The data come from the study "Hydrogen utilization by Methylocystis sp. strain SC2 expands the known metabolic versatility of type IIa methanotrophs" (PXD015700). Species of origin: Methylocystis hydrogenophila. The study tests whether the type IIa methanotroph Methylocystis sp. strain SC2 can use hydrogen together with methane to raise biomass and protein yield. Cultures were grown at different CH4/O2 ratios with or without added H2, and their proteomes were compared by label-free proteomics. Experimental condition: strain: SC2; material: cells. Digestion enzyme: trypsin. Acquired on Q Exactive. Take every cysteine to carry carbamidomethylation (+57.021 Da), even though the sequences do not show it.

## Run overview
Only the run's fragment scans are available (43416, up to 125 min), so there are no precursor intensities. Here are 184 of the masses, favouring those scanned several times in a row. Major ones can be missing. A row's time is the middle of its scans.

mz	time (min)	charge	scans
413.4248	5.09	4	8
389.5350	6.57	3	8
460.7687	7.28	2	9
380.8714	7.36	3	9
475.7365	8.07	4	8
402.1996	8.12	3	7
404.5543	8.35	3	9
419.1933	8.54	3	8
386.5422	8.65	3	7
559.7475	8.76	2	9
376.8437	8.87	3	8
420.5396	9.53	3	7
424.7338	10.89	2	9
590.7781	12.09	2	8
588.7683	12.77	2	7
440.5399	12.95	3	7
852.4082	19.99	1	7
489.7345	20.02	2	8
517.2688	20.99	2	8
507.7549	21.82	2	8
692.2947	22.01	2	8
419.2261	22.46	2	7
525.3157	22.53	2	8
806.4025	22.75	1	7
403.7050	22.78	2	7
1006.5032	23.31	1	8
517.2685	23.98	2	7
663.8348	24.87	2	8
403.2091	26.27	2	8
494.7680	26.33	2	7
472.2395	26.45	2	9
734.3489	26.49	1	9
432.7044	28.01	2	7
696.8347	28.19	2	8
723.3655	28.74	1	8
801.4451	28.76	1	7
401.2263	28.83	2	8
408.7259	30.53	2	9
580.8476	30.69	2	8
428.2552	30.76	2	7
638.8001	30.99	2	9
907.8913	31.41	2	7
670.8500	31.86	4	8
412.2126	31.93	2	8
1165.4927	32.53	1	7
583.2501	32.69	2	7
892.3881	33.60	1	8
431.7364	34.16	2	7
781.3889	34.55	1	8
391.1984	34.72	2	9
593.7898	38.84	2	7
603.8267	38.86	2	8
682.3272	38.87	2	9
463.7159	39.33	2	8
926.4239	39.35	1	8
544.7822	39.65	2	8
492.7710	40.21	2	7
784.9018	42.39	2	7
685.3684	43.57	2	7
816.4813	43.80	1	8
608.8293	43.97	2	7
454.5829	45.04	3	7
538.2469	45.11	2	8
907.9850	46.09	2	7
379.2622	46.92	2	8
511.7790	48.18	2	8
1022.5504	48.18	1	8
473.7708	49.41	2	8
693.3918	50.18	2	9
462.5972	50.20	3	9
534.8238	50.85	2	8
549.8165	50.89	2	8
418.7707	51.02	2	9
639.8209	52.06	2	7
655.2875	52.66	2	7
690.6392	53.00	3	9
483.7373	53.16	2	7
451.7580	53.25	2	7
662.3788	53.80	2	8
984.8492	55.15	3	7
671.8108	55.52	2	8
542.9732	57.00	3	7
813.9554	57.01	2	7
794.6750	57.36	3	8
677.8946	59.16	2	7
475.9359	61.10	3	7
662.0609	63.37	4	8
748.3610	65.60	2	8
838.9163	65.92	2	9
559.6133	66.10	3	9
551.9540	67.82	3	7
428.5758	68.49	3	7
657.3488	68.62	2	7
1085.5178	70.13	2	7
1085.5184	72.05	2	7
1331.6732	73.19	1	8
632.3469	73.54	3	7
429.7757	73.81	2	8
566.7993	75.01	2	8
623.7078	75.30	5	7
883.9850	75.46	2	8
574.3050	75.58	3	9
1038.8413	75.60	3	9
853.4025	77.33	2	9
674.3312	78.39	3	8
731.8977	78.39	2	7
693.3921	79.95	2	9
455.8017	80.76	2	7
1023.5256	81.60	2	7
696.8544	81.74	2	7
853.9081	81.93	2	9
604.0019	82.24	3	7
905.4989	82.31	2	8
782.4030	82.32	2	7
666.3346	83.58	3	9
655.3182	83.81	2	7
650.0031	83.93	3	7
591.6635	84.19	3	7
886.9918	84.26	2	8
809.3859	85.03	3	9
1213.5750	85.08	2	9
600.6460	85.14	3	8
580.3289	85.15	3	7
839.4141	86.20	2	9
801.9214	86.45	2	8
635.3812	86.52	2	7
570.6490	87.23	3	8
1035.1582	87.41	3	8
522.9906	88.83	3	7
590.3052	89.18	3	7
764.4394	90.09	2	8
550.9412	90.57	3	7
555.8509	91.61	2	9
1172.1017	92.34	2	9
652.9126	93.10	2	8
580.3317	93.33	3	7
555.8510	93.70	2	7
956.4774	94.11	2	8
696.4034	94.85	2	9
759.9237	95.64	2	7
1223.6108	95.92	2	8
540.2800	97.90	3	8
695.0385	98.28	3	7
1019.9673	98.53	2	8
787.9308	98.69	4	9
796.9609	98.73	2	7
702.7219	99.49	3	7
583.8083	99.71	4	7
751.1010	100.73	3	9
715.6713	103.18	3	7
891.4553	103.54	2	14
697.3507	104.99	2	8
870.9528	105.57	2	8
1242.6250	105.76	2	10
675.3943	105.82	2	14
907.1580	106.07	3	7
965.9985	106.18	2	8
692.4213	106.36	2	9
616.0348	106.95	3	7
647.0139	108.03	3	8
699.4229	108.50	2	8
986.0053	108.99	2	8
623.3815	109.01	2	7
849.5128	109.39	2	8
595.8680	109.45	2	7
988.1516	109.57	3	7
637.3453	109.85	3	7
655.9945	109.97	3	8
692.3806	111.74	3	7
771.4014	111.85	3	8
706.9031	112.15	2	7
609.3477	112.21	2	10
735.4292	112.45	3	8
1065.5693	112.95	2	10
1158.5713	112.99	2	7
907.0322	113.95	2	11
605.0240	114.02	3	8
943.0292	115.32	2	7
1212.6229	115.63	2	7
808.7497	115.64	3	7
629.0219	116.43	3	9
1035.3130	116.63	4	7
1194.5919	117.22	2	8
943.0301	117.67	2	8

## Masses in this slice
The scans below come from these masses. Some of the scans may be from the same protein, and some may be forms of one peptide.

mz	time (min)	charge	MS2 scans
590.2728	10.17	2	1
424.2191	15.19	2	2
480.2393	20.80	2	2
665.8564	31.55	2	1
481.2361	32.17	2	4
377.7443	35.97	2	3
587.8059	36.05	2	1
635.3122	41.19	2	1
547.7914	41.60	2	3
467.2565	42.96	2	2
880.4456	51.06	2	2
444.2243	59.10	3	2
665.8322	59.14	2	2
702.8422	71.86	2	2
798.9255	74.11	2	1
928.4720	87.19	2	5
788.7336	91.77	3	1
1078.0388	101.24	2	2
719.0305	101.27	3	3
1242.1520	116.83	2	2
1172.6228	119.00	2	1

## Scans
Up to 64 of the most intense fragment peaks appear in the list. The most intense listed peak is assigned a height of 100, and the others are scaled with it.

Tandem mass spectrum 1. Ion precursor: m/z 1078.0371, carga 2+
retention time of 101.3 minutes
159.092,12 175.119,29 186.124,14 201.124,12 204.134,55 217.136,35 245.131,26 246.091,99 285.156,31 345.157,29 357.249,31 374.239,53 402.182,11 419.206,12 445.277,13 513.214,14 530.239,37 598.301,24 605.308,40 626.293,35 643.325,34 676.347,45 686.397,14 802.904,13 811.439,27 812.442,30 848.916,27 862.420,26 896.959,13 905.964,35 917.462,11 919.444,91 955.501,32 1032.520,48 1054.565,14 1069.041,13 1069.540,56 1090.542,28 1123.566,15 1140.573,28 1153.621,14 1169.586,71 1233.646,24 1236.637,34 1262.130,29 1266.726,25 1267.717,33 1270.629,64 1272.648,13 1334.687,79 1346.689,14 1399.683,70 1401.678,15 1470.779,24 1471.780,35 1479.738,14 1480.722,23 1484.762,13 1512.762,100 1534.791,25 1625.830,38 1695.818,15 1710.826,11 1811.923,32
Peak labels:
1512.762 y14
246.091 b2
919.444 y9
1169.586 y11
1399.683 y13
1270.629 y12
1069.540 p-NH3++
204.134 y2
374.239 y4
1032.520 y10
676.347 y7
605.308 y6
1625.830 y15
530.239 b5
905.964 y17++
626.293 b6-NH3
643.325 b6
1236.637 b11
955.501 y18++
285.156 internal-VGQ
345.157 b3
862.420 y8
1123.566 b10
513.214 b5-NH3
186.124 y2-H2O
1479.738 b13
1069.041 p-H2O++
445.277 y5
896.959 y17-H2O++
159.092 immonium W
1710.826 b15
402.182 b4
Possible identities:
#1 MNVGQILETHLGWACAGLGK 99%
From: DNA-directed RNA polymerase subunit beta (rpoB, A0ABX6EIZ4, Methylocystis rosea)

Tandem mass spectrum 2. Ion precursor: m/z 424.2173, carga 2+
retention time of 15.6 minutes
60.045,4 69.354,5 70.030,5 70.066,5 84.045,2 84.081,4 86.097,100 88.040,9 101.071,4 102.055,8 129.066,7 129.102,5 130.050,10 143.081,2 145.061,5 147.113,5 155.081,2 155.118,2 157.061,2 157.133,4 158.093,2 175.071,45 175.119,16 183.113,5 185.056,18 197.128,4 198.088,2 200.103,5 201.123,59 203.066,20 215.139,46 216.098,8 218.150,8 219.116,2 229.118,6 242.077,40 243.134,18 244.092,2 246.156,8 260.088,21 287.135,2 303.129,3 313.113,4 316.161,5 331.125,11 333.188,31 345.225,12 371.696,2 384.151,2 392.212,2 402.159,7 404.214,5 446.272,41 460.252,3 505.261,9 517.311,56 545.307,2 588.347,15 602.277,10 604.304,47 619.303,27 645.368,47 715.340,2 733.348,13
Peak labels:
86.097 immonium L/I
201.123 internal-IS
517.311 y5
645.368 y7
175.071 a2
446.272 y4
242.077 b3-H2O
333.188 y3
260.088 b3
203.066 b2
185.056 b2-H2O
175.119 y1
588.347 y6
331.125 b4
602.277 b7
88.040 a1
246.156 y2
216.098 internal-SGA
129.066 internal-GA
402.159 b5
183.113 internal-IS-H2O
316.161 y3-NH3
145.061 internal-SG
200.103 internal-GAA
101.071 internal-GA-CO
313.113 b4-H2O
60.045 immonium S
303.129 a4
287.135 internal-SGAA
384.151 b5-H2O
143.081 internal-AA
158.093 y1-NH3
198.088 internal-SGA-H2O
Possible identities:
#1 DSGAAISAR 99%
From: DNA-directed RNA polymerase subunit beta (rpoB, A0ABX6EIZ4, Methylocystis rosea)

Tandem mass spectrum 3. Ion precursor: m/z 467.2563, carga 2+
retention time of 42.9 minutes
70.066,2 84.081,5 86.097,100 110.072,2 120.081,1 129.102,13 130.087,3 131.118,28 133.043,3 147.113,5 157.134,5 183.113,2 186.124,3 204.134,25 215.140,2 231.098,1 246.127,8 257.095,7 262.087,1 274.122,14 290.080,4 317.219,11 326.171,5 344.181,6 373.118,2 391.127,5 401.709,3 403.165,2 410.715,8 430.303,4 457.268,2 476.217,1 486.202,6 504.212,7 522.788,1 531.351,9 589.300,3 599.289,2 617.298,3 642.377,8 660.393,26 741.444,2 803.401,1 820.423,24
Peak labels:
86.097 immonium L/I
660.393 y6
204.134 y2
820.423 y7
274.122 b2
129.102 y1-H2O
317.219 y3
531.351 y5
246.127 a2
642.377 y6-H2O
410.715 y7++
504.212 b4
486.202 b4-H2O
344.181 internal-ETL
84.081 immonium K-NH3
326.171 internal-ETL-H2O
147.113 y1
391.127 internal-CET
290.080 internal-CE
430.303 y4
401.709 y7-H2O++
617.298 b5
186.124 y2-H2O
589.300 a5
133.043 immonium C(cam)
130.087 y1-NH3
373.118 internal-CET-H2O
599.289 b5-H2O
215.140 internal-TL
403.165 b3
457.268 internal-ETLI
262.087 internal-CE-CO
476.217 a4
231.098 internal-ET
803.401 y7-NH3
Possible identities:
#1 LCETLIGK 99%
From: DNA-directed RNA polymerase subunit beta (rpoB, A0ABX6EIZ4, Methylocystis rosea)

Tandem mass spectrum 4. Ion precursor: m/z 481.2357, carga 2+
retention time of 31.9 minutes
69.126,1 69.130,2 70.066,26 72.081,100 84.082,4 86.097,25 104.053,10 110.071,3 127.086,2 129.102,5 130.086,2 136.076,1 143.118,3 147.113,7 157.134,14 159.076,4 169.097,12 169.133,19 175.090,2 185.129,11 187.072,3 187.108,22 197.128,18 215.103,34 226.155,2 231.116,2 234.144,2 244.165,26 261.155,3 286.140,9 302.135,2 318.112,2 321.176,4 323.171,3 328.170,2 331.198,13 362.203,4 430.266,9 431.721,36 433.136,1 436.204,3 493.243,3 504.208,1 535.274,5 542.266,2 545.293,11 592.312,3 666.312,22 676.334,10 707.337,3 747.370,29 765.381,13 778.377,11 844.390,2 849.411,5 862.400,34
Peak labels:
72.081 immonium V
862.400 y8
215.103 b2
747.370 y7
244.165 y2
70.066 immonium P
187.108 a2
331.198 y3
545.293 y5
676.334 y6
104.053 immonium M
286.140 b3
430.266 y4
147.113 y1
129.102 y1-H2O
84.082 immonium K-NH3
159.076 internal-DA-CO
187.072 internal-DA
130.086 y1-NH3
844.390 y8-H2O
226.155 y2-H2O
318.112 internal-DAM
302.135 internal-DVS
433.136 internal-DAMD
Possible identities:
#1 VDAMDVSPK 99%
From: DNA-directed RNA polymerase subunit beta (rpoB, A0ABX6EIZ4, Methylocystis rosea)
Likely co-fragmented peptide: LAADVMTNK (2+), giving b2 185.129, y2 261.155, y3 362.203, y4 493.243, y5 592.312, y6 707.337, y7 778.377, y8 849.411

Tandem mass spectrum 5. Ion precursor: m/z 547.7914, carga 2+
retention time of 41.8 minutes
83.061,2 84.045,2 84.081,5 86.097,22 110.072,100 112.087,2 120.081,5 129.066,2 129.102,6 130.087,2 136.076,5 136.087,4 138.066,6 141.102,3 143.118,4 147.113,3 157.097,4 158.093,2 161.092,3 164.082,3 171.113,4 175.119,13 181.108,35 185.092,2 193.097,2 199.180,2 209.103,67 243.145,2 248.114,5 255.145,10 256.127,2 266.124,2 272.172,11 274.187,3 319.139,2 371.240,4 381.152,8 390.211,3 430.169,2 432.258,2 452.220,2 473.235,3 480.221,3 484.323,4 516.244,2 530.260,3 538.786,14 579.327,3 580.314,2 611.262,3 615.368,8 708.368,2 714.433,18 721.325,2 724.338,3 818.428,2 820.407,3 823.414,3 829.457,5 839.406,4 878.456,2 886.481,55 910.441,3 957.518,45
Peak labels:
110.072 immonium H
209.103 b2
886.481 y8
957.518 y9
181.108 a2
86.097 immonium L/I
714.433 y6
538.786 p-H2O++
175.119 y1
272.172 y2
255.145 y2-NH3
615.368 y5
381.152 b4
829.457 y7
248.114 b3-H2O
484.323 y4
371.240 y3
724.338 b7
480.221 b5
823.414 b8
611.262 b6
266.124 b3
158.093 y1-NH3
129.066 internal-AG
112.087 immonium R-NH3
Possible identities:
#1 HAGDVMLVPR 99%
From: DNA-directed RNA polymerase subunit beta (rpoB, A0ABX6EIZ4, Methylocystis rosea)
Likely co-fragmented peptide: SPAMQEIYR (2+), giving b2 185.092, b3 256.127, y5 708.368, y6 839.406, y7 910.441

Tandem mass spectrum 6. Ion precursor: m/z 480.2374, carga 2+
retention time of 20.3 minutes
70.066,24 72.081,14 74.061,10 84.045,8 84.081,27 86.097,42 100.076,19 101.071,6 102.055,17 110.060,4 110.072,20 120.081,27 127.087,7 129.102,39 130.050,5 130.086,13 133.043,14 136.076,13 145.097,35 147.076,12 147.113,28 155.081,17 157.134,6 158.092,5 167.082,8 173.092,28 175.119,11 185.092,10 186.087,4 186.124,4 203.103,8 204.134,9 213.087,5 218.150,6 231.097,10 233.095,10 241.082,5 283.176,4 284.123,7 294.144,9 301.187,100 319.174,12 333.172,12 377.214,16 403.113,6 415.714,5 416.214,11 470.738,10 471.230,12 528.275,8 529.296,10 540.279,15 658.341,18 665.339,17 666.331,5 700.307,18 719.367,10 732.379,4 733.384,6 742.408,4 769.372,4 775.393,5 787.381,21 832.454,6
Peak labels:
301.187 y3
86.097 immonium L/I
129.102 y1-H2O
145.097 a2
173.092 b2
147.113 y1
84.081 immonium K-NH3
70.066 immonium P
787.381 y7
658.341 y6
102.055 immonium E
155.081 b2-H2O
130.086 y1-NH3
471.230 p-H2O++
416.214 y4
529.296 y5
74.061 immonium T
231.097 internal-TE
185.092 internal-DP-CO
204.134 y2
203.103 internal-TE-CO
84.045 immonium E-H2O
284.123 b3-H2O
213.087 internal-DP
186.124 y2-H2O
283.176 y3-H2O
769.372 y7-H2O
Possible identities:
#1 ATEELDPGK 99%
From: DNA-directed RNA polymerase subunit beta (rpoB, A0ABX6EIZ4, Methylocystis rosea)

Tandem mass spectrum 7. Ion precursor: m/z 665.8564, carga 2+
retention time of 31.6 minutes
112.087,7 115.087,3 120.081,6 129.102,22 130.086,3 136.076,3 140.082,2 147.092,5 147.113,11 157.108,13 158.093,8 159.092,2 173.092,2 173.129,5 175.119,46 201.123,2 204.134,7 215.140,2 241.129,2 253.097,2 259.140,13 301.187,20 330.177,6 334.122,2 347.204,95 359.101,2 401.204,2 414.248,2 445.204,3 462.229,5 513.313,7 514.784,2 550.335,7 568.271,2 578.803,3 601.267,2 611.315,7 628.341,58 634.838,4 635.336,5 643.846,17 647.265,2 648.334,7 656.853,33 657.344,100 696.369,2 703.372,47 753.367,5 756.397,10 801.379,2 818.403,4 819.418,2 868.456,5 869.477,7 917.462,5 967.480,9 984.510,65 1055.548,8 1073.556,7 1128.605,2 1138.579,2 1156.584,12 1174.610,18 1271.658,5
Peak labels:
657.344 p-NH3++
347.204 y3
984.510 b9
628.341 b6
703.372 y6
175.119 y1
656.853 p-H2O++
1174.610 y11
157.108 y1-H2O
259.140 y2-NH3
1156.584 b11
756.397 b7
967.480 b9-NH3
1055.548 b10
158.093 y1-NH3
1073.556 y10
513.313 b5
112.087 immonium R-NH3
869.477 b8
611.315 b6-NH3
330.177 y3-NH3
917.462 y8
462.229 y4
818.403 y7
445.204 y4-NH3
578.803 b11++
401.204 internal-IDAT
414.248 b4
1128.605 a11
173.092 internal-AT
1138.579 b11-H2O
241.129 b2-NH3
801.379 y7-NH3
Possible identities:
#1 RTGVVDQIDATR 99%
From: DNA-directed RNA polymerase subunit beta (rpoB, A0ABX6EIZ4, Methylocystis rosea)

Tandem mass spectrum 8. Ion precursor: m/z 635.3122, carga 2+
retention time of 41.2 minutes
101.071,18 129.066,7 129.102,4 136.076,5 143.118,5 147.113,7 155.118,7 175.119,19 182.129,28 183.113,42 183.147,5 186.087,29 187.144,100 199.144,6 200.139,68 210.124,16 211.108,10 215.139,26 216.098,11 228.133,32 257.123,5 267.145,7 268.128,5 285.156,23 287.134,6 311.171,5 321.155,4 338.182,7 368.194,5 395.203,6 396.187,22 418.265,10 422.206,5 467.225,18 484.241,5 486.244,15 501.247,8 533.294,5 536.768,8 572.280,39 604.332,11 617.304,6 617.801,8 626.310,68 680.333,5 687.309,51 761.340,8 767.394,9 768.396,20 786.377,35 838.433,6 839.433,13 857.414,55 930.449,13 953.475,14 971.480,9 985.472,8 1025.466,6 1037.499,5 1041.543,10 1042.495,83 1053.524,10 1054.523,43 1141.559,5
Peak labels:
1042.495 y9
200.139 a2
626.310 p-H2O++
857.414 y7
687.309 y5
572.280 y4
786.377 y6
228.133 b2
186.087 internal-GQ
285.156 b3
396.187 b4-NH3
175.119 y1
467.225 b5-NH3
101.071 a1
210.124 b2-H2O
211.108 b2-NH3
501.247 y3
985.472 y8
338.182 y2
267.145 b3-H2O
1025.466 y9-NH3
395.203 b4-H2O
268.128 b3-NH3
136.076 immonium Y
257.123 internal-GQA
680.333 b7-H2O
1141.559 y10
321.155 y2-NH3
Possible identities:
#1 QVGQAVDAYYR 99%
From: DNA-directed RNA polymerase subunit beta (rpoB, A0ABX6EIZ4, Methylocystis rosea)

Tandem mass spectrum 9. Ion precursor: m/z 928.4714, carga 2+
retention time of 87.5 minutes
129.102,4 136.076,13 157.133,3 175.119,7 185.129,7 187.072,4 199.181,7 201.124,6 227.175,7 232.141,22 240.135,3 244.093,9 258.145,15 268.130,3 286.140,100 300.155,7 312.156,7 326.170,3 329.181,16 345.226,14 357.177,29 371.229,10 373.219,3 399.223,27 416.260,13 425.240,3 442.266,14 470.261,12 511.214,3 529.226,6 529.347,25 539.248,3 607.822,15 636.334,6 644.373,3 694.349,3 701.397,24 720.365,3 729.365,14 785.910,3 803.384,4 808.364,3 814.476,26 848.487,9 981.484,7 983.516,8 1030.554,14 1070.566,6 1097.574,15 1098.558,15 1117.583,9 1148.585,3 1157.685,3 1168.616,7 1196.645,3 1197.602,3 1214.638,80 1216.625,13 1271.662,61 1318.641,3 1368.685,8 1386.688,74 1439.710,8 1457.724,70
Peak labels:
286.140 b3
1214.638 y12
1386.688 y14
1457.724 y15
1271.662 y13
357.177 internal-IADG
399.223 b4
814.476 y8
529.347 y5
701.397 y7
232.141 y2
607.822 y12++
258.145 a3
345.226 y3
442.266 a5
1030.554 y10
729.365 y15++
416.260 y4
470.261 b5
371.229 a4
244.093 internal-ADG
1117.583 y11
1368.685 y14-H2O
1439.710 y15-H2O
175.119 y1
199.181 internal-II-CO
227.175 internal-II
300.155 internal-IAD
185.129 internal-IA
636.334 y13++
187.072 internal-AD
720.365 y15-H2O++
1197.602 y12-NH3
268.130 b3-H2O
644.373 y6
157.133 internal-IA-CO
785.910 y16++
Possible identities:
#1 GDIIADGPSTDLGDLALGR 99%
From: DNA-directed RNA polymerase subunit beta (rpoB, A0ABX6EIZ4, Methylocystis rosea)

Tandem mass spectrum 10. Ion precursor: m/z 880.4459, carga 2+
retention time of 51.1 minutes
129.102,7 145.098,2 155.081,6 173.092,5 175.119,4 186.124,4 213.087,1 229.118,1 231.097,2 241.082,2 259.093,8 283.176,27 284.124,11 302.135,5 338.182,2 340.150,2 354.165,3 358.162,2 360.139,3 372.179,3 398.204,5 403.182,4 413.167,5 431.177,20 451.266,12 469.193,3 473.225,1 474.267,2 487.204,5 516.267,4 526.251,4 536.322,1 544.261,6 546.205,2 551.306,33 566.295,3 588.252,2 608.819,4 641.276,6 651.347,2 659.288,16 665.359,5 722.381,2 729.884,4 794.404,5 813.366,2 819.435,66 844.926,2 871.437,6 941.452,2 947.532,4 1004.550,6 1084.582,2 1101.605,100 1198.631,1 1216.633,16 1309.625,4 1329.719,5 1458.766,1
Against scan 6, the neutral mass is about 800.42 Da heavier. Recurring here: that scan's b2. Moved by the same mass: scan 6's y1 to 947.532 (y8 here), y2 to 1004.550 (y9 here), y3 to 1101.605 (y10 here), y4 to 1216.633 (y11 here), y5 to 1329.719 (y12 here).
Peak labels:
1101.605 y10
819.435 y7
551.306 y10++
283.176 internal-PGK
431.177 b4
659.288 b6
1216.633 y11
451.266 y3
284.124 b3-H2O
259.093 internal-EE
544.261 b5
1004.550 y9
155.081 b2-H2O
871.437 p-H2O++
641.276 b6-H2O
302.135 b3
173.092 b2
398.204 internal-DPGK
794.404 y14++
487.204 internal-EELD
1329.719 y12
665.359 y5
413.167 b4-H2O
175.119 y1
186.124 internal-GK
729.884 y13++
947.532 y8
516.267 a5
403.182 a4
608.819 y11++
526.251 b5-H2O
1309.625 b13
360.139 internal-TEE
566.295 y4
354.165 internal-EEL-H2O
372.179 internal-EEL
231.097 internal-TE
340.150 internal-ELD-H2O
358.162 internal-ELD
722.381 y6
338.182 y2
941.452 b9
145.098 a2
1084.582 y10-NH3
813.366 b8
844.926 y15++
241.082 internal-EE-H2O
474.267 y8++
1458.766 y13
536.322 internal-PGKPGV
229.118 internal-LD
473.225 internal-TEEL
213.087 internal-DP
1198.631 y11-H2O
Possible identities:
#1 ATEELDPGKPGVDIYR 99%
From: DNA-directed RNA polymerase subunit beta (rpoB, A0ABX6EIZ4, Methylocystis rosea)

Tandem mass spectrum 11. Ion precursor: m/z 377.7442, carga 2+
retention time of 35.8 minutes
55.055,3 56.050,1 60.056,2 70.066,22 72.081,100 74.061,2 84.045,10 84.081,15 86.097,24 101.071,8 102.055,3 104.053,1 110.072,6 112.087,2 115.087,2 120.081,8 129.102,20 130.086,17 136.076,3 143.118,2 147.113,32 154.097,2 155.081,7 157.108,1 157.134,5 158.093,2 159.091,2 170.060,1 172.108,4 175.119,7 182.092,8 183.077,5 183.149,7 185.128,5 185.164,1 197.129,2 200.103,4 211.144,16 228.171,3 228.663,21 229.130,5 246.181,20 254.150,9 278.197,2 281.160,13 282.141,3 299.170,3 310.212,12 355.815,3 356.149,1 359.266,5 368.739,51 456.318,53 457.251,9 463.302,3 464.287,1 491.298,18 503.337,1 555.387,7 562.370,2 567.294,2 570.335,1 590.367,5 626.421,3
Peak labels:
72.081 immonium V
456.318 y4
368.739 p-H2O++
147.113 y1
86.097 immonium L/I
70.066 immonium P
228.663 y4++
129.102 y1-H2O
246.181 y2
491.298 b5-H2O
130.086 y1-NH3
211.144 internal-PL
84.081 immonium K-NH3
281.160 b3-H2O
310.212 internal-VPL
84.045 immonium Q-NH3
182.092 b2-H2O
101.071 a1
555.387 y5
183.149 internal-PL-CO
183.077 b2-NH3
359.266 y3
590.367 b6-H2O
172.108 a2
200.103 b2
228.171 y2-H2O
299.170 b3
626.421 y6
278.197 y5++
197.129 internal-VP
Possible identities:
#1 QAVPLVK 99%
From: DNA-directed RNA polymerase subunit beta (rpoB, A0ABX6EIZ4, Methylocystis rosea)

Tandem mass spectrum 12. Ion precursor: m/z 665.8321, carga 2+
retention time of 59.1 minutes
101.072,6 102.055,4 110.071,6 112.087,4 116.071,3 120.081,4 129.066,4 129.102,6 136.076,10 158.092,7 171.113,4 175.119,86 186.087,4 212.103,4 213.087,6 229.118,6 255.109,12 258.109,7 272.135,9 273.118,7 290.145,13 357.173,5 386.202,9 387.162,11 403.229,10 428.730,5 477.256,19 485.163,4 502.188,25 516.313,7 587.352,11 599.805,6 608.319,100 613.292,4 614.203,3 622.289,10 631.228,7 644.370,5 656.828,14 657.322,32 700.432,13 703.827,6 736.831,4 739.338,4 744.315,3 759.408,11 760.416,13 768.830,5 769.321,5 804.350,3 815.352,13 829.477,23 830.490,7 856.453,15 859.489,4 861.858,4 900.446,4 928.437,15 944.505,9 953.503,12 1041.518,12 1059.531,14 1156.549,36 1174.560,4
Peak labels:
608.319 y10++
175.119 y1
1156.549 b10
657.322 p-NH3++
502.188 b4
829.477 y7
928.437 b8
1059.531 y9
656.828 p-H2O++
815.352 b7
290.145 y2
700.432 y6
1041.518 b9
255.109 b2-NH3
587.352 y5
387.162 b3
403.229 y3
944.505 y8
386.202 y3-NH3
272.135 b2
631.228 b5
516.313 y4
158.092 y1-NH3
273.118 y2-NH3
599.805 y10-NH3++
229.118 internal-LD
112.087 immonium R-NH3
102.055 immonium E
485.163 b4-NH3
900.446 a8
744.315 b6
614.203 b5-NH3
Possible identities:
#1 DRDDELAILDR 99%
From: DNA-directed RNA polymerase subunit beta (rpoB, A0ABX6EIZ4, Methylocystis rosea)

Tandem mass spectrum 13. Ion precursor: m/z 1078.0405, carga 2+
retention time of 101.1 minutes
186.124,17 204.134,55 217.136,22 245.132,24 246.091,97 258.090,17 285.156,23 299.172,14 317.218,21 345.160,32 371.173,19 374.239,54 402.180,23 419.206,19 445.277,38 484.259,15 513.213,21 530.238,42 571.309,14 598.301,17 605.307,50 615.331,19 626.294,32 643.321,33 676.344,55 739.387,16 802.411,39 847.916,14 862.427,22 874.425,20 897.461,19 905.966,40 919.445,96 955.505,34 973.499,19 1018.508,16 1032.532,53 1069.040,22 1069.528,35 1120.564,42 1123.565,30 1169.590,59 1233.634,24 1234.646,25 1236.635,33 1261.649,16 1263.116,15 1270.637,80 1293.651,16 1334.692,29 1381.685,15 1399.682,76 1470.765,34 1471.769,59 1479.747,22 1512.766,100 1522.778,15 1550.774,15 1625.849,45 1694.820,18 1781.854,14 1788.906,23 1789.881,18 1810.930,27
The same precursor as scan 1 and at about the same time. The peaks in common include scan 1's y10, y11, y12, y13, y14, y15, y17++ and y18++.
Peak labels:
1512.766 y14
246.091 b2
919.445 y9
1270.637 y12
1399.682 y13
1169.590 y11
676.344 y7
204.134 y2
374.239 y4
1032.532 y10
605.307 y6
1625.849 y15
530.238 b5
905.966 y17++
445.277 y5
1069.528 p-NH3++
955.505 y18++
643.321 b6
1236.635 b11
345.160 b3
626.294 b6-NH3
1123.565 b10
1810.930 y17
402.180 b4
285.156 internal-VGQ
862.427 y8
1479.747 b13
1069.040 p-H2O++
513.213 b5-NH3
317.218 y3
615.331 a6
897.461 y17-NH3++
186.124 y2-H2O
739.387 b7-NH3
1293.651 b12
1522.778 a14
1550.774 b14
1781.854 b16
299.172 internal-GQI
Possible identities:
#1 MNVGQILETHLGWACAGLGK 99%
From: DNA-directed RNA polymerase subunit beta (rpoB, A0ABX6EIZ4, Methylocystis rosea)

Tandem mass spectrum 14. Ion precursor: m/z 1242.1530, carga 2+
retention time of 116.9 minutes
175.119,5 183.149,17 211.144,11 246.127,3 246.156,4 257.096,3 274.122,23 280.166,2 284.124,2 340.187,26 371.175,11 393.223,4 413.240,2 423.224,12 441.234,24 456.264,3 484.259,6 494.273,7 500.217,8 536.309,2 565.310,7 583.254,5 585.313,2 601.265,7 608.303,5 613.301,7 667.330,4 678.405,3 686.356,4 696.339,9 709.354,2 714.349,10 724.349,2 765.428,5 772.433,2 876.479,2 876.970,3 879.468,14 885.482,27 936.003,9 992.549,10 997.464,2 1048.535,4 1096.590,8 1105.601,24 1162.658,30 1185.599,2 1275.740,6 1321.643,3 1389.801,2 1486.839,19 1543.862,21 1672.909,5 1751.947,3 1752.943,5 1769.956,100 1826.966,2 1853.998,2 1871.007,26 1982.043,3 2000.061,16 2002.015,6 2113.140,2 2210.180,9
Peak labels:
1769.956 y17
1162.658 y11
885.482 y17++
340.187 internal-PIE
1871.007 y18
1105.601 y21++
441.234 internal-PIET
274.122 b2
1543.862 y15
1486.839 y14
183.149 internal-PI-CO
2000.061 y19
879.468 y8
371.175 b3
211.144 internal-PI
714.349 b6
992.549 y9
2210.180 y21
936.003 y18++
696.339 b6-H2O
500.217 internal-CPIE
1096.590 y21-H2O++
565.310 y5
613.301 b5
494.273 y4
1275.740 y12
484.259 b4
608.303 internal-PEGPNI
1752.943 y17-NH3
765.428 y7
175.119 y1
1672.909 y16
667.330 internal-PIETPE
686.356 a6
393.223 y3
246.156 y2
1321.643 b12
246.127 a2
1982.043 y19-H2O
456.264 a4
1751.947 y17-H2O
876.970 y17-NH3++
1185.599 y22++
2113.140 y20
876.479 y17-H2O++
997.464 b9
284.124 internal-PEG
772.433 y15++
Possible identities:
#1 ICPIETPEGPNIGLINSLATFAR 99%
From: DNA-directed RNA polymerase subunit beta (rpoB, A0ABX6EIZ4, Methylocystis rosea)

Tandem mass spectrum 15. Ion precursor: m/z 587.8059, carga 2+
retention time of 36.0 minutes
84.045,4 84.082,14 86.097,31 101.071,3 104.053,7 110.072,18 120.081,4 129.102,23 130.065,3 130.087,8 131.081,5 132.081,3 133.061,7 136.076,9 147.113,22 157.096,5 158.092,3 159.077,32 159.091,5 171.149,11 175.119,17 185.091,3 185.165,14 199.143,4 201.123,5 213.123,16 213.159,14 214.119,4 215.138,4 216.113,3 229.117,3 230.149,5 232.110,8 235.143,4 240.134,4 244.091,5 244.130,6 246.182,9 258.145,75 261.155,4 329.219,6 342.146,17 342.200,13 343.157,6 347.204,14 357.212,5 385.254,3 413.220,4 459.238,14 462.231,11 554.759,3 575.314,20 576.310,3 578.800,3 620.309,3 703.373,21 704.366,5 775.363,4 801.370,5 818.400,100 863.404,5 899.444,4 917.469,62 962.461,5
Compared with scan 7, the neutral mass is about 156.10 Da lighter. Shared peaks include scan 7's y1, y3, y4, y6, y7 and y8. Moved by the same mass: that scan's b4 to 258.145 (b3 here), b5 to 357.212 (b4 here), b10 to 899.444 (b9 here).
Peak labels:
818.400 y7
258.145 b3
917.469 y8
159.077 b2
86.097 immonium L/I
129.102 internal-GV-CO
703.373 y6
575.314 y5
175.119 y1
459.238 y8++
347.204 y3
171.149 internal-VV-CO
462.231 y4
329.219 a4
131.081 a2
230.149 a3
801.370 y7-NH3
157.096 internal-GV
244.091 internal-DQ
357.212 b4
201.123 internal-ID-CO
84.045 immonium Q-NH3
899.444 b9
240.134 b3-H2O
199.143 internal-VV
578.800 p-H2O++
229.117 internal-ID
101.071 immonium Q
158.092 y1-NH3
Possible identities:
#1 TGVVDQIDATR 99%
From: DNA-directed RNA polymerase subunit beta (rpoB, A0ABX6EIZ4, Methylocystis rosea)

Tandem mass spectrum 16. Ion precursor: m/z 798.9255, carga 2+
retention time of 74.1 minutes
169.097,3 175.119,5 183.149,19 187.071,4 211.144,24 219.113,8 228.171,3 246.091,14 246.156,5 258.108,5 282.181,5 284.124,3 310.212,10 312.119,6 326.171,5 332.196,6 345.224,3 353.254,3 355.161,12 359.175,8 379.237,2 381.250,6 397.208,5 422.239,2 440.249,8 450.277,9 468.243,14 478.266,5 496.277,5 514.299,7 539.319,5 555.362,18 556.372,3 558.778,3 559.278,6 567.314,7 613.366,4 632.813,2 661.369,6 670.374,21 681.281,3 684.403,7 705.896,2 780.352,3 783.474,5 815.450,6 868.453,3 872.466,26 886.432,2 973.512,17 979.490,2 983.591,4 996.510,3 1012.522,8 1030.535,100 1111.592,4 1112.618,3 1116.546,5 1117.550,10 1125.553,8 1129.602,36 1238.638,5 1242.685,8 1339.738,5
Peak labels:
1030.535 y10
1129.602 y11
872.466 y8
211.144 internal-PL
670.374 y13++
183.149 internal-PL-CO
555.362 y5
973.512 y9
468.243 b5
355.161 b4
310.212 internal-PLV
440.249 a5
1242.685 y12
1012.522 y10-H2O
684.403 y6
567.314 b6
661.369 y13-H2O++
815.450 y7
381.250 internal-APLV
282.181 internal-APL
539.319 a6
397.208 internal-DAPL
246.156 y2
175.119 y1
1339.738 y13
258.108 b3
187.071 b2
1111.592 y11-H2O
169.097 internal-AP
345.224 y3
284.124 internal-DAP
705.896 y14++
Possible identities:
#1 ADAPLVGTGMEPIVAR 99%
From: DNA-directed RNA polymerase subunit beta (rpoB, A0ABX6EIZ4, Methylocystis rosea)

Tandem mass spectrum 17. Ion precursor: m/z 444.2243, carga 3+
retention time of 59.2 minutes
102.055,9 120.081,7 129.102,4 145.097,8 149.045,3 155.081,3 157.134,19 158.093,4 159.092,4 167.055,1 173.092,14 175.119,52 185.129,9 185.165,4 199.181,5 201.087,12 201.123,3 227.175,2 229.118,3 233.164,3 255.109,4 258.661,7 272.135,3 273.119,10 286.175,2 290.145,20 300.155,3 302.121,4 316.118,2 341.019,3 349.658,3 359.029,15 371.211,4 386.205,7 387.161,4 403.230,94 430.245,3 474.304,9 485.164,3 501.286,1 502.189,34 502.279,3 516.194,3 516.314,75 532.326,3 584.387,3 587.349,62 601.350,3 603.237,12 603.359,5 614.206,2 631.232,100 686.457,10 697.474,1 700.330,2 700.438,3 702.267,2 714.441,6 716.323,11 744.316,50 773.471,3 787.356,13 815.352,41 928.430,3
Same neutral mass as scan 12, at another charge and at about the same time. The peaks in common include that scan's b7, b8, y1, y2, y3, y4, y5 and y6.
Peak labels:
631.232 b5
403.230 y3
516.314 y4
587.349 y5
175.119 y1
744.316 b6
815.352 b7
502.189 b4
290.145 y2
157.134 internal-LA-CO
787.356 a7
603.237 a5
716.323 a6
273.119 y2-NH3
102.055 immonium E
185.129 internal-LA
386.205 y3-NH3
258.661 y4++
199.181 internal-IL-CO
387.161 b3
158.093 y1-NH3
255.109 b2-NH3
928.430 b8
700.438 y6
229.118 internal-LD
272.135 b2
485.164 b4-NH3
201.123 internal-LD-CO
227.175 internal-IL
614.206 b5-NH3
316.118 b5++
Possible identities:
#1 DRDDELAILDR 99%
From: DNA-directed RNA polymerase subunit beta (rpoB, A0ABX6EIZ4, Methylocystis rosea)

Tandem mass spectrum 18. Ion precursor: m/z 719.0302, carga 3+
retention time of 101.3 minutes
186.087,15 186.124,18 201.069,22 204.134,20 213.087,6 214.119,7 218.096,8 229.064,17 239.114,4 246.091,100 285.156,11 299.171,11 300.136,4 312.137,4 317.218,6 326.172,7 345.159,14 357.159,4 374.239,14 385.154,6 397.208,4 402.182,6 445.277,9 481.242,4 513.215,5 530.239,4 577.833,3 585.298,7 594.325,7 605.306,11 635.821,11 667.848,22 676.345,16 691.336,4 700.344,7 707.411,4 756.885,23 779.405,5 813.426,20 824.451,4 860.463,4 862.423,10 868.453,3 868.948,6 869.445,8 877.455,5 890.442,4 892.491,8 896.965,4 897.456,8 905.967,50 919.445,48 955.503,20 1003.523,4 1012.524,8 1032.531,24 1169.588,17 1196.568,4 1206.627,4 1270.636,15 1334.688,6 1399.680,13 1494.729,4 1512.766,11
Same neutral mass as scan 13, in a different charge state and at about the same time. The peaks in common include scan 13's y9, y10, y11, y12, y13, y14, y17++ and y18++.
Peak labels:
246.091 b2
905.967 y17++
919.445 y9
1032.531 y10
756.885 y14++
204.134 y2
955.503 y18++
813.426 y15++
186.124 y2-H2O
1169.588 y11
229.064 b2-NH3
676.345 y7
1270.636 y12
186.087 internal-GQ
345.159 b3
374.239 y4
1399.680 y13
1512.766 y14
285.156 internal-VGQ
299.171 internal-GQI
605.306 y6
635.821 y12++
862.423 y8
445.277 y5
869.445 y16-NH3++ isotope
897.456 y17-NH3++
218.096 a2
1012.524 y19++
700.344 y13++
214.119 internal-NV
585.298 y11++
868.948 y16-NH3++
385.154 b4-NH3
402.182 b4
317.218 y3
513.215 b5-NH3
877.455 y16++
481.242 internal-LETH
239.114 internal-TH
530.239 b5
896.965 y17-H2O++
1003.523 y19-H2O++
691.336 y13-H2O++
868.453 y16-H2O++
Possible identities:
#1 MNVGQILETHLGWACAGLGK 99%
From: DNA-directed RNA polymerase subunit beta (rpoB, A0ABX6EIZ4, Methylocystis rosea)

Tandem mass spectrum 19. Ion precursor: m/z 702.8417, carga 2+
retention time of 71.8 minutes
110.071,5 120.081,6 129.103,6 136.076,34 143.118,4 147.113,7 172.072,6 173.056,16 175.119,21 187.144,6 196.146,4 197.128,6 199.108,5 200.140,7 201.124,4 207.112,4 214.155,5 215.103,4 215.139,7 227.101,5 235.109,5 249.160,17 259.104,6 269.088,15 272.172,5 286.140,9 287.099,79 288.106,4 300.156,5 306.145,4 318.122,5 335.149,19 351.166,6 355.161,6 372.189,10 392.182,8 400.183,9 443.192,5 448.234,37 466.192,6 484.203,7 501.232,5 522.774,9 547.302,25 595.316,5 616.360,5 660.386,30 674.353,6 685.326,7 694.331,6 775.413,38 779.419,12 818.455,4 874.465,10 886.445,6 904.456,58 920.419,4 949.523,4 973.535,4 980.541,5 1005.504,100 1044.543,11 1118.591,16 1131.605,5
Peak labels:
1005.504 y8
287.099 b3
904.456 y7
775.413 y6
448.234 y3
660.386 y5
547.302 y4
175.119 y1
335.149 y2
173.056 b2
1118.591 y9
269.088 b3-H2O
372.189 a4
400.183 b4
215.139 internal-LT
484.203 b5-NH3
259.104 a3
172.072 internal-GN
694.331 p-NH3++
197.128 internal-LT-H2O
886.445 y7-H2O
187.144 internal-LT-CO
501.232 b5
318.122 y2-NH3
Possible identities:
#1 DGNLTEDLVLCR 99%
From: DNA-directed RNA polymerase subunit beta (rpoB, A0ABX6EIZ4, Methylocystis rosea)

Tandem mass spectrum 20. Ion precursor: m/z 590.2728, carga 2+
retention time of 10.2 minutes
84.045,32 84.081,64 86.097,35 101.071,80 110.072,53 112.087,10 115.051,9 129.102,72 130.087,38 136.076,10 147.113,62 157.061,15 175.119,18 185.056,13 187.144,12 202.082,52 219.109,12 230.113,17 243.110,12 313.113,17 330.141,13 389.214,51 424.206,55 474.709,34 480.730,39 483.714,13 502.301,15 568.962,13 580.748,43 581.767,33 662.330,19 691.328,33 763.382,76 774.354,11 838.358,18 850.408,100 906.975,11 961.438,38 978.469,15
Peak labels:
850.408 y7
101.071 immonium Q
763.382 y6
129.102 y1-H2O
84.081 immonium K-NH3
147.113 y1
202.082 b2
389.214 y3
480.730 y8-H2O++
130.087 y1-NH3
961.438 y8-NH3
86.097 immonium L/I
581.767 p-NH3++
84.045 immonium Q-NH3
662.330 y5
313.113 b3-NH3
502.301 y4
978.469 y8
330.141 b3
185.056 b2-NH3
243.110 internal-NQ
Possible identities:
#1 SNQSTCINQK 99%
From: DNA-directed RNA polymerase subunit beta (rpoB, A0ABX6EIZ4, Methylocystis rosea)

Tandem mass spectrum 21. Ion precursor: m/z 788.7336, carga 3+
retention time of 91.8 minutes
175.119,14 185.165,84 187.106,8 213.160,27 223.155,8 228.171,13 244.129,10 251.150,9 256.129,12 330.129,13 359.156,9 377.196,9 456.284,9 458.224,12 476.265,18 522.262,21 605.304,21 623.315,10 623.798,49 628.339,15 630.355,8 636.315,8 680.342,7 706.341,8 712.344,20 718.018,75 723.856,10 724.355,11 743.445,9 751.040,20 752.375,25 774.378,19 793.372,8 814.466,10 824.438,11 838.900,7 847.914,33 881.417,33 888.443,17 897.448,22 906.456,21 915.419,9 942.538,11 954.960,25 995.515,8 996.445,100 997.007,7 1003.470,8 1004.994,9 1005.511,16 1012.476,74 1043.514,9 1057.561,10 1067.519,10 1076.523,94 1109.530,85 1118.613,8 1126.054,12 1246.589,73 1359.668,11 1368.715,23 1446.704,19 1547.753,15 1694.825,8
Peak labels:
996.445 y8
1076.523 y18++
1109.530 y9
185.165 a2
718.018 y18+++
1012.476 y17++
1246.589 y10
623.798 y10++
847.914 y14++
881.417 y7
213.160 b2
954.960 y16++
752.375 y6
897.448 y15++
605.304 y5
751.040 y19+++
774.378 y13++
1446.704 y12
476.265 y4
888.443 y15-H2O++
628.339 b11++
1547.753 y13
175.119 y1
228.171 internal-VK
330.129 internal-DDV
458.224 internal-VKDD
1126.054 y19++
1359.668 y11
724.355 y12++ isotope
723.856 y12++
244.129 internal-KD
1067.519 y18-H2O++
377.196 y3
359.156 internal-KDD
456.284 b4
251.150 internal-IH
223.155 internal-IH-CO
1003.470 y17-H2O++
1118.613 b10
1694.825 y14
680.342 y11++
Possible identities:
#1 IVKDDVFTSIHIDEFEVMAR 99%
From: DNA-directed RNA polymerase subunit beta (rpoB, A0ABX6EIZ4, Methylocystis rosea)

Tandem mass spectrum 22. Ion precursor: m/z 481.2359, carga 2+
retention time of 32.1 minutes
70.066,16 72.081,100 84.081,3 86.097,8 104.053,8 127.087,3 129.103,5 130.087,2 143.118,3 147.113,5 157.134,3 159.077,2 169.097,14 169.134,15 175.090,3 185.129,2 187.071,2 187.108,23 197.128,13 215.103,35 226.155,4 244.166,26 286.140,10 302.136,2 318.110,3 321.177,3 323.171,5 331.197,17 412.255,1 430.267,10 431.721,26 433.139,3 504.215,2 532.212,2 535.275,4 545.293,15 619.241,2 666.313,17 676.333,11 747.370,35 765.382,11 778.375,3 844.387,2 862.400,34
The same precursor as scan 4 and at about the same time. The peaks in common include scan 4's y1, y2, y3, y4, y5, y6, y7 and y8.
Peak labels:
72.081 immonium V
747.370 y7
215.103 b2
862.400 y8
244.166 y2
187.108 a2
331.197 y3
70.066 immonium P
545.293 y5
676.333 y6
430.267 y4
286.140 b3
104.053 immonium M
147.113 y1
129.103 y1-H2O
226.155 y2-H2O
318.110 internal-DAM
433.139 internal-DAMD
84.081 immonium K-NH3
187.071 internal-DA
504.215 a5
159.077 internal-DA-CO
844.387 y8-H2O
532.212 b5
130.087 y1-NH3
302.136 internal-DVS
412.255 y4-H2O
Possible identities:
#1 VDAMDVSPK 99%
From: DNA-directed RNA polymerase subunit beta (rpoB, A0ABX6EIZ4, Methylocystis rosea)

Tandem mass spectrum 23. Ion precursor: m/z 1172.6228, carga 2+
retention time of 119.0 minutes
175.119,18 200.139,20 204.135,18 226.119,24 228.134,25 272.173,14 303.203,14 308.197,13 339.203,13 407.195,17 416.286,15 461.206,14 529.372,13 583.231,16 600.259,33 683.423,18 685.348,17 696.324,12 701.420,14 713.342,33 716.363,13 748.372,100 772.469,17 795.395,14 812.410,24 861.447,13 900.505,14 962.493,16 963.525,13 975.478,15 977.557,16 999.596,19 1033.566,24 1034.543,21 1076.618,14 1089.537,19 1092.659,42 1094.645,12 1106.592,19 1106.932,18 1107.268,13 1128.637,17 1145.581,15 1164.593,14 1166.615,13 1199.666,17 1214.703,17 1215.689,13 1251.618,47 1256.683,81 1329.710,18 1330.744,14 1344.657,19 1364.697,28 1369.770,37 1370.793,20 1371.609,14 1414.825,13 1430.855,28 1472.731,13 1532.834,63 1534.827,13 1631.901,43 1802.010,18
Peak labels:
1256.683 y13
1532.834 y15
1631.901 y16
1369.770 y14
713.342 b7
600.259 b6
228.134 b2
812.410 b8
200.139 a2
999.596 y10
1106.592 y22-H2O++
1802.010 y18
204.135 y2
1199.666 y12
685.348 a7
1128.637 y11
583.231 b6-NH3
1145.581 b11
416.286 y4
975.478 b9
795.395 b8-NH3
701.420 y7
303.203 y3
900.505 y9
529.372 y5
696.324 b7-NH3
Possible identities:
#1 NLDEAGIVYIGAEVQAGDILVGK 99%
From: DNA-directed RNA polymerase subunit beta (rpoB, A0ABX6EIZ4, Methylocystis rosea)

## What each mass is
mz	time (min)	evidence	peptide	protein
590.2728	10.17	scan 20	SNQSTCINQK	rpoB
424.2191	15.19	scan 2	DSGAAISAR	rpoB
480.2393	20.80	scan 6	ATEELDPGK	rpoB
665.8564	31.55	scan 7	RTGVVDQIDATR	rpoB
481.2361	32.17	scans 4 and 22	VDAMDVSPK	rpoB
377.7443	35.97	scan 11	QAVPLVK	rpoB
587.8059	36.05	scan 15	TGVVDQIDATR	rpoB
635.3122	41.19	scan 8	QVGQAVDAYYR	rpoB
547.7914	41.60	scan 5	HAGDVMLVPR	rpoB
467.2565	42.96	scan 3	LCETLIGK	rpoB
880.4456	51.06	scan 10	ATEELDPGKPGVDIYR	rpoB
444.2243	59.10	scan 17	DRDDELAILDR	rpoB
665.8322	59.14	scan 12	DRDDELAILDR	rpoB
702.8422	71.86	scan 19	DGNLTEDLVLCR	rpoB
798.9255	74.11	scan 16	ADAPLVGTGMEPIVAR	rpoB
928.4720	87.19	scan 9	GDIIADGPSTDLGDLALGR	rpoB
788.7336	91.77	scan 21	IVKDDVFTSIHIDEFEVMAR	rpoB
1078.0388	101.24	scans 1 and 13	MNVGQILETHLGWACAGLGK	rpoB
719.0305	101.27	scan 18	MNVGQILETHLGWACAGLGK	rpoB
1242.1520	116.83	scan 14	ICPIETPEGPNIGLINSLATFAR	rpoB
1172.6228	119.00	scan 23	NLDEAGIVYIGAEVQAGDILVGK	rpoB

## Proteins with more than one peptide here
- Scans 1, 2, 3, 4, 5, 6, 7, 8, 9, 10, 11, 12, 13, 14, 15, 16, 17, 18, 19, 20, 21, 22 and 23: 19 peptides of DNA-directed RNA polymerase subunit beta (rpoB, A0ABX6EIZ4, Methylocystis rosea). These scans cover residues 570-592, 638-659, 662-670, 700-743, 748-763, 770-779, 791-809, 833-852, 875-897, 970-980, 986-993 and 1131-1161 of its 1378 residues.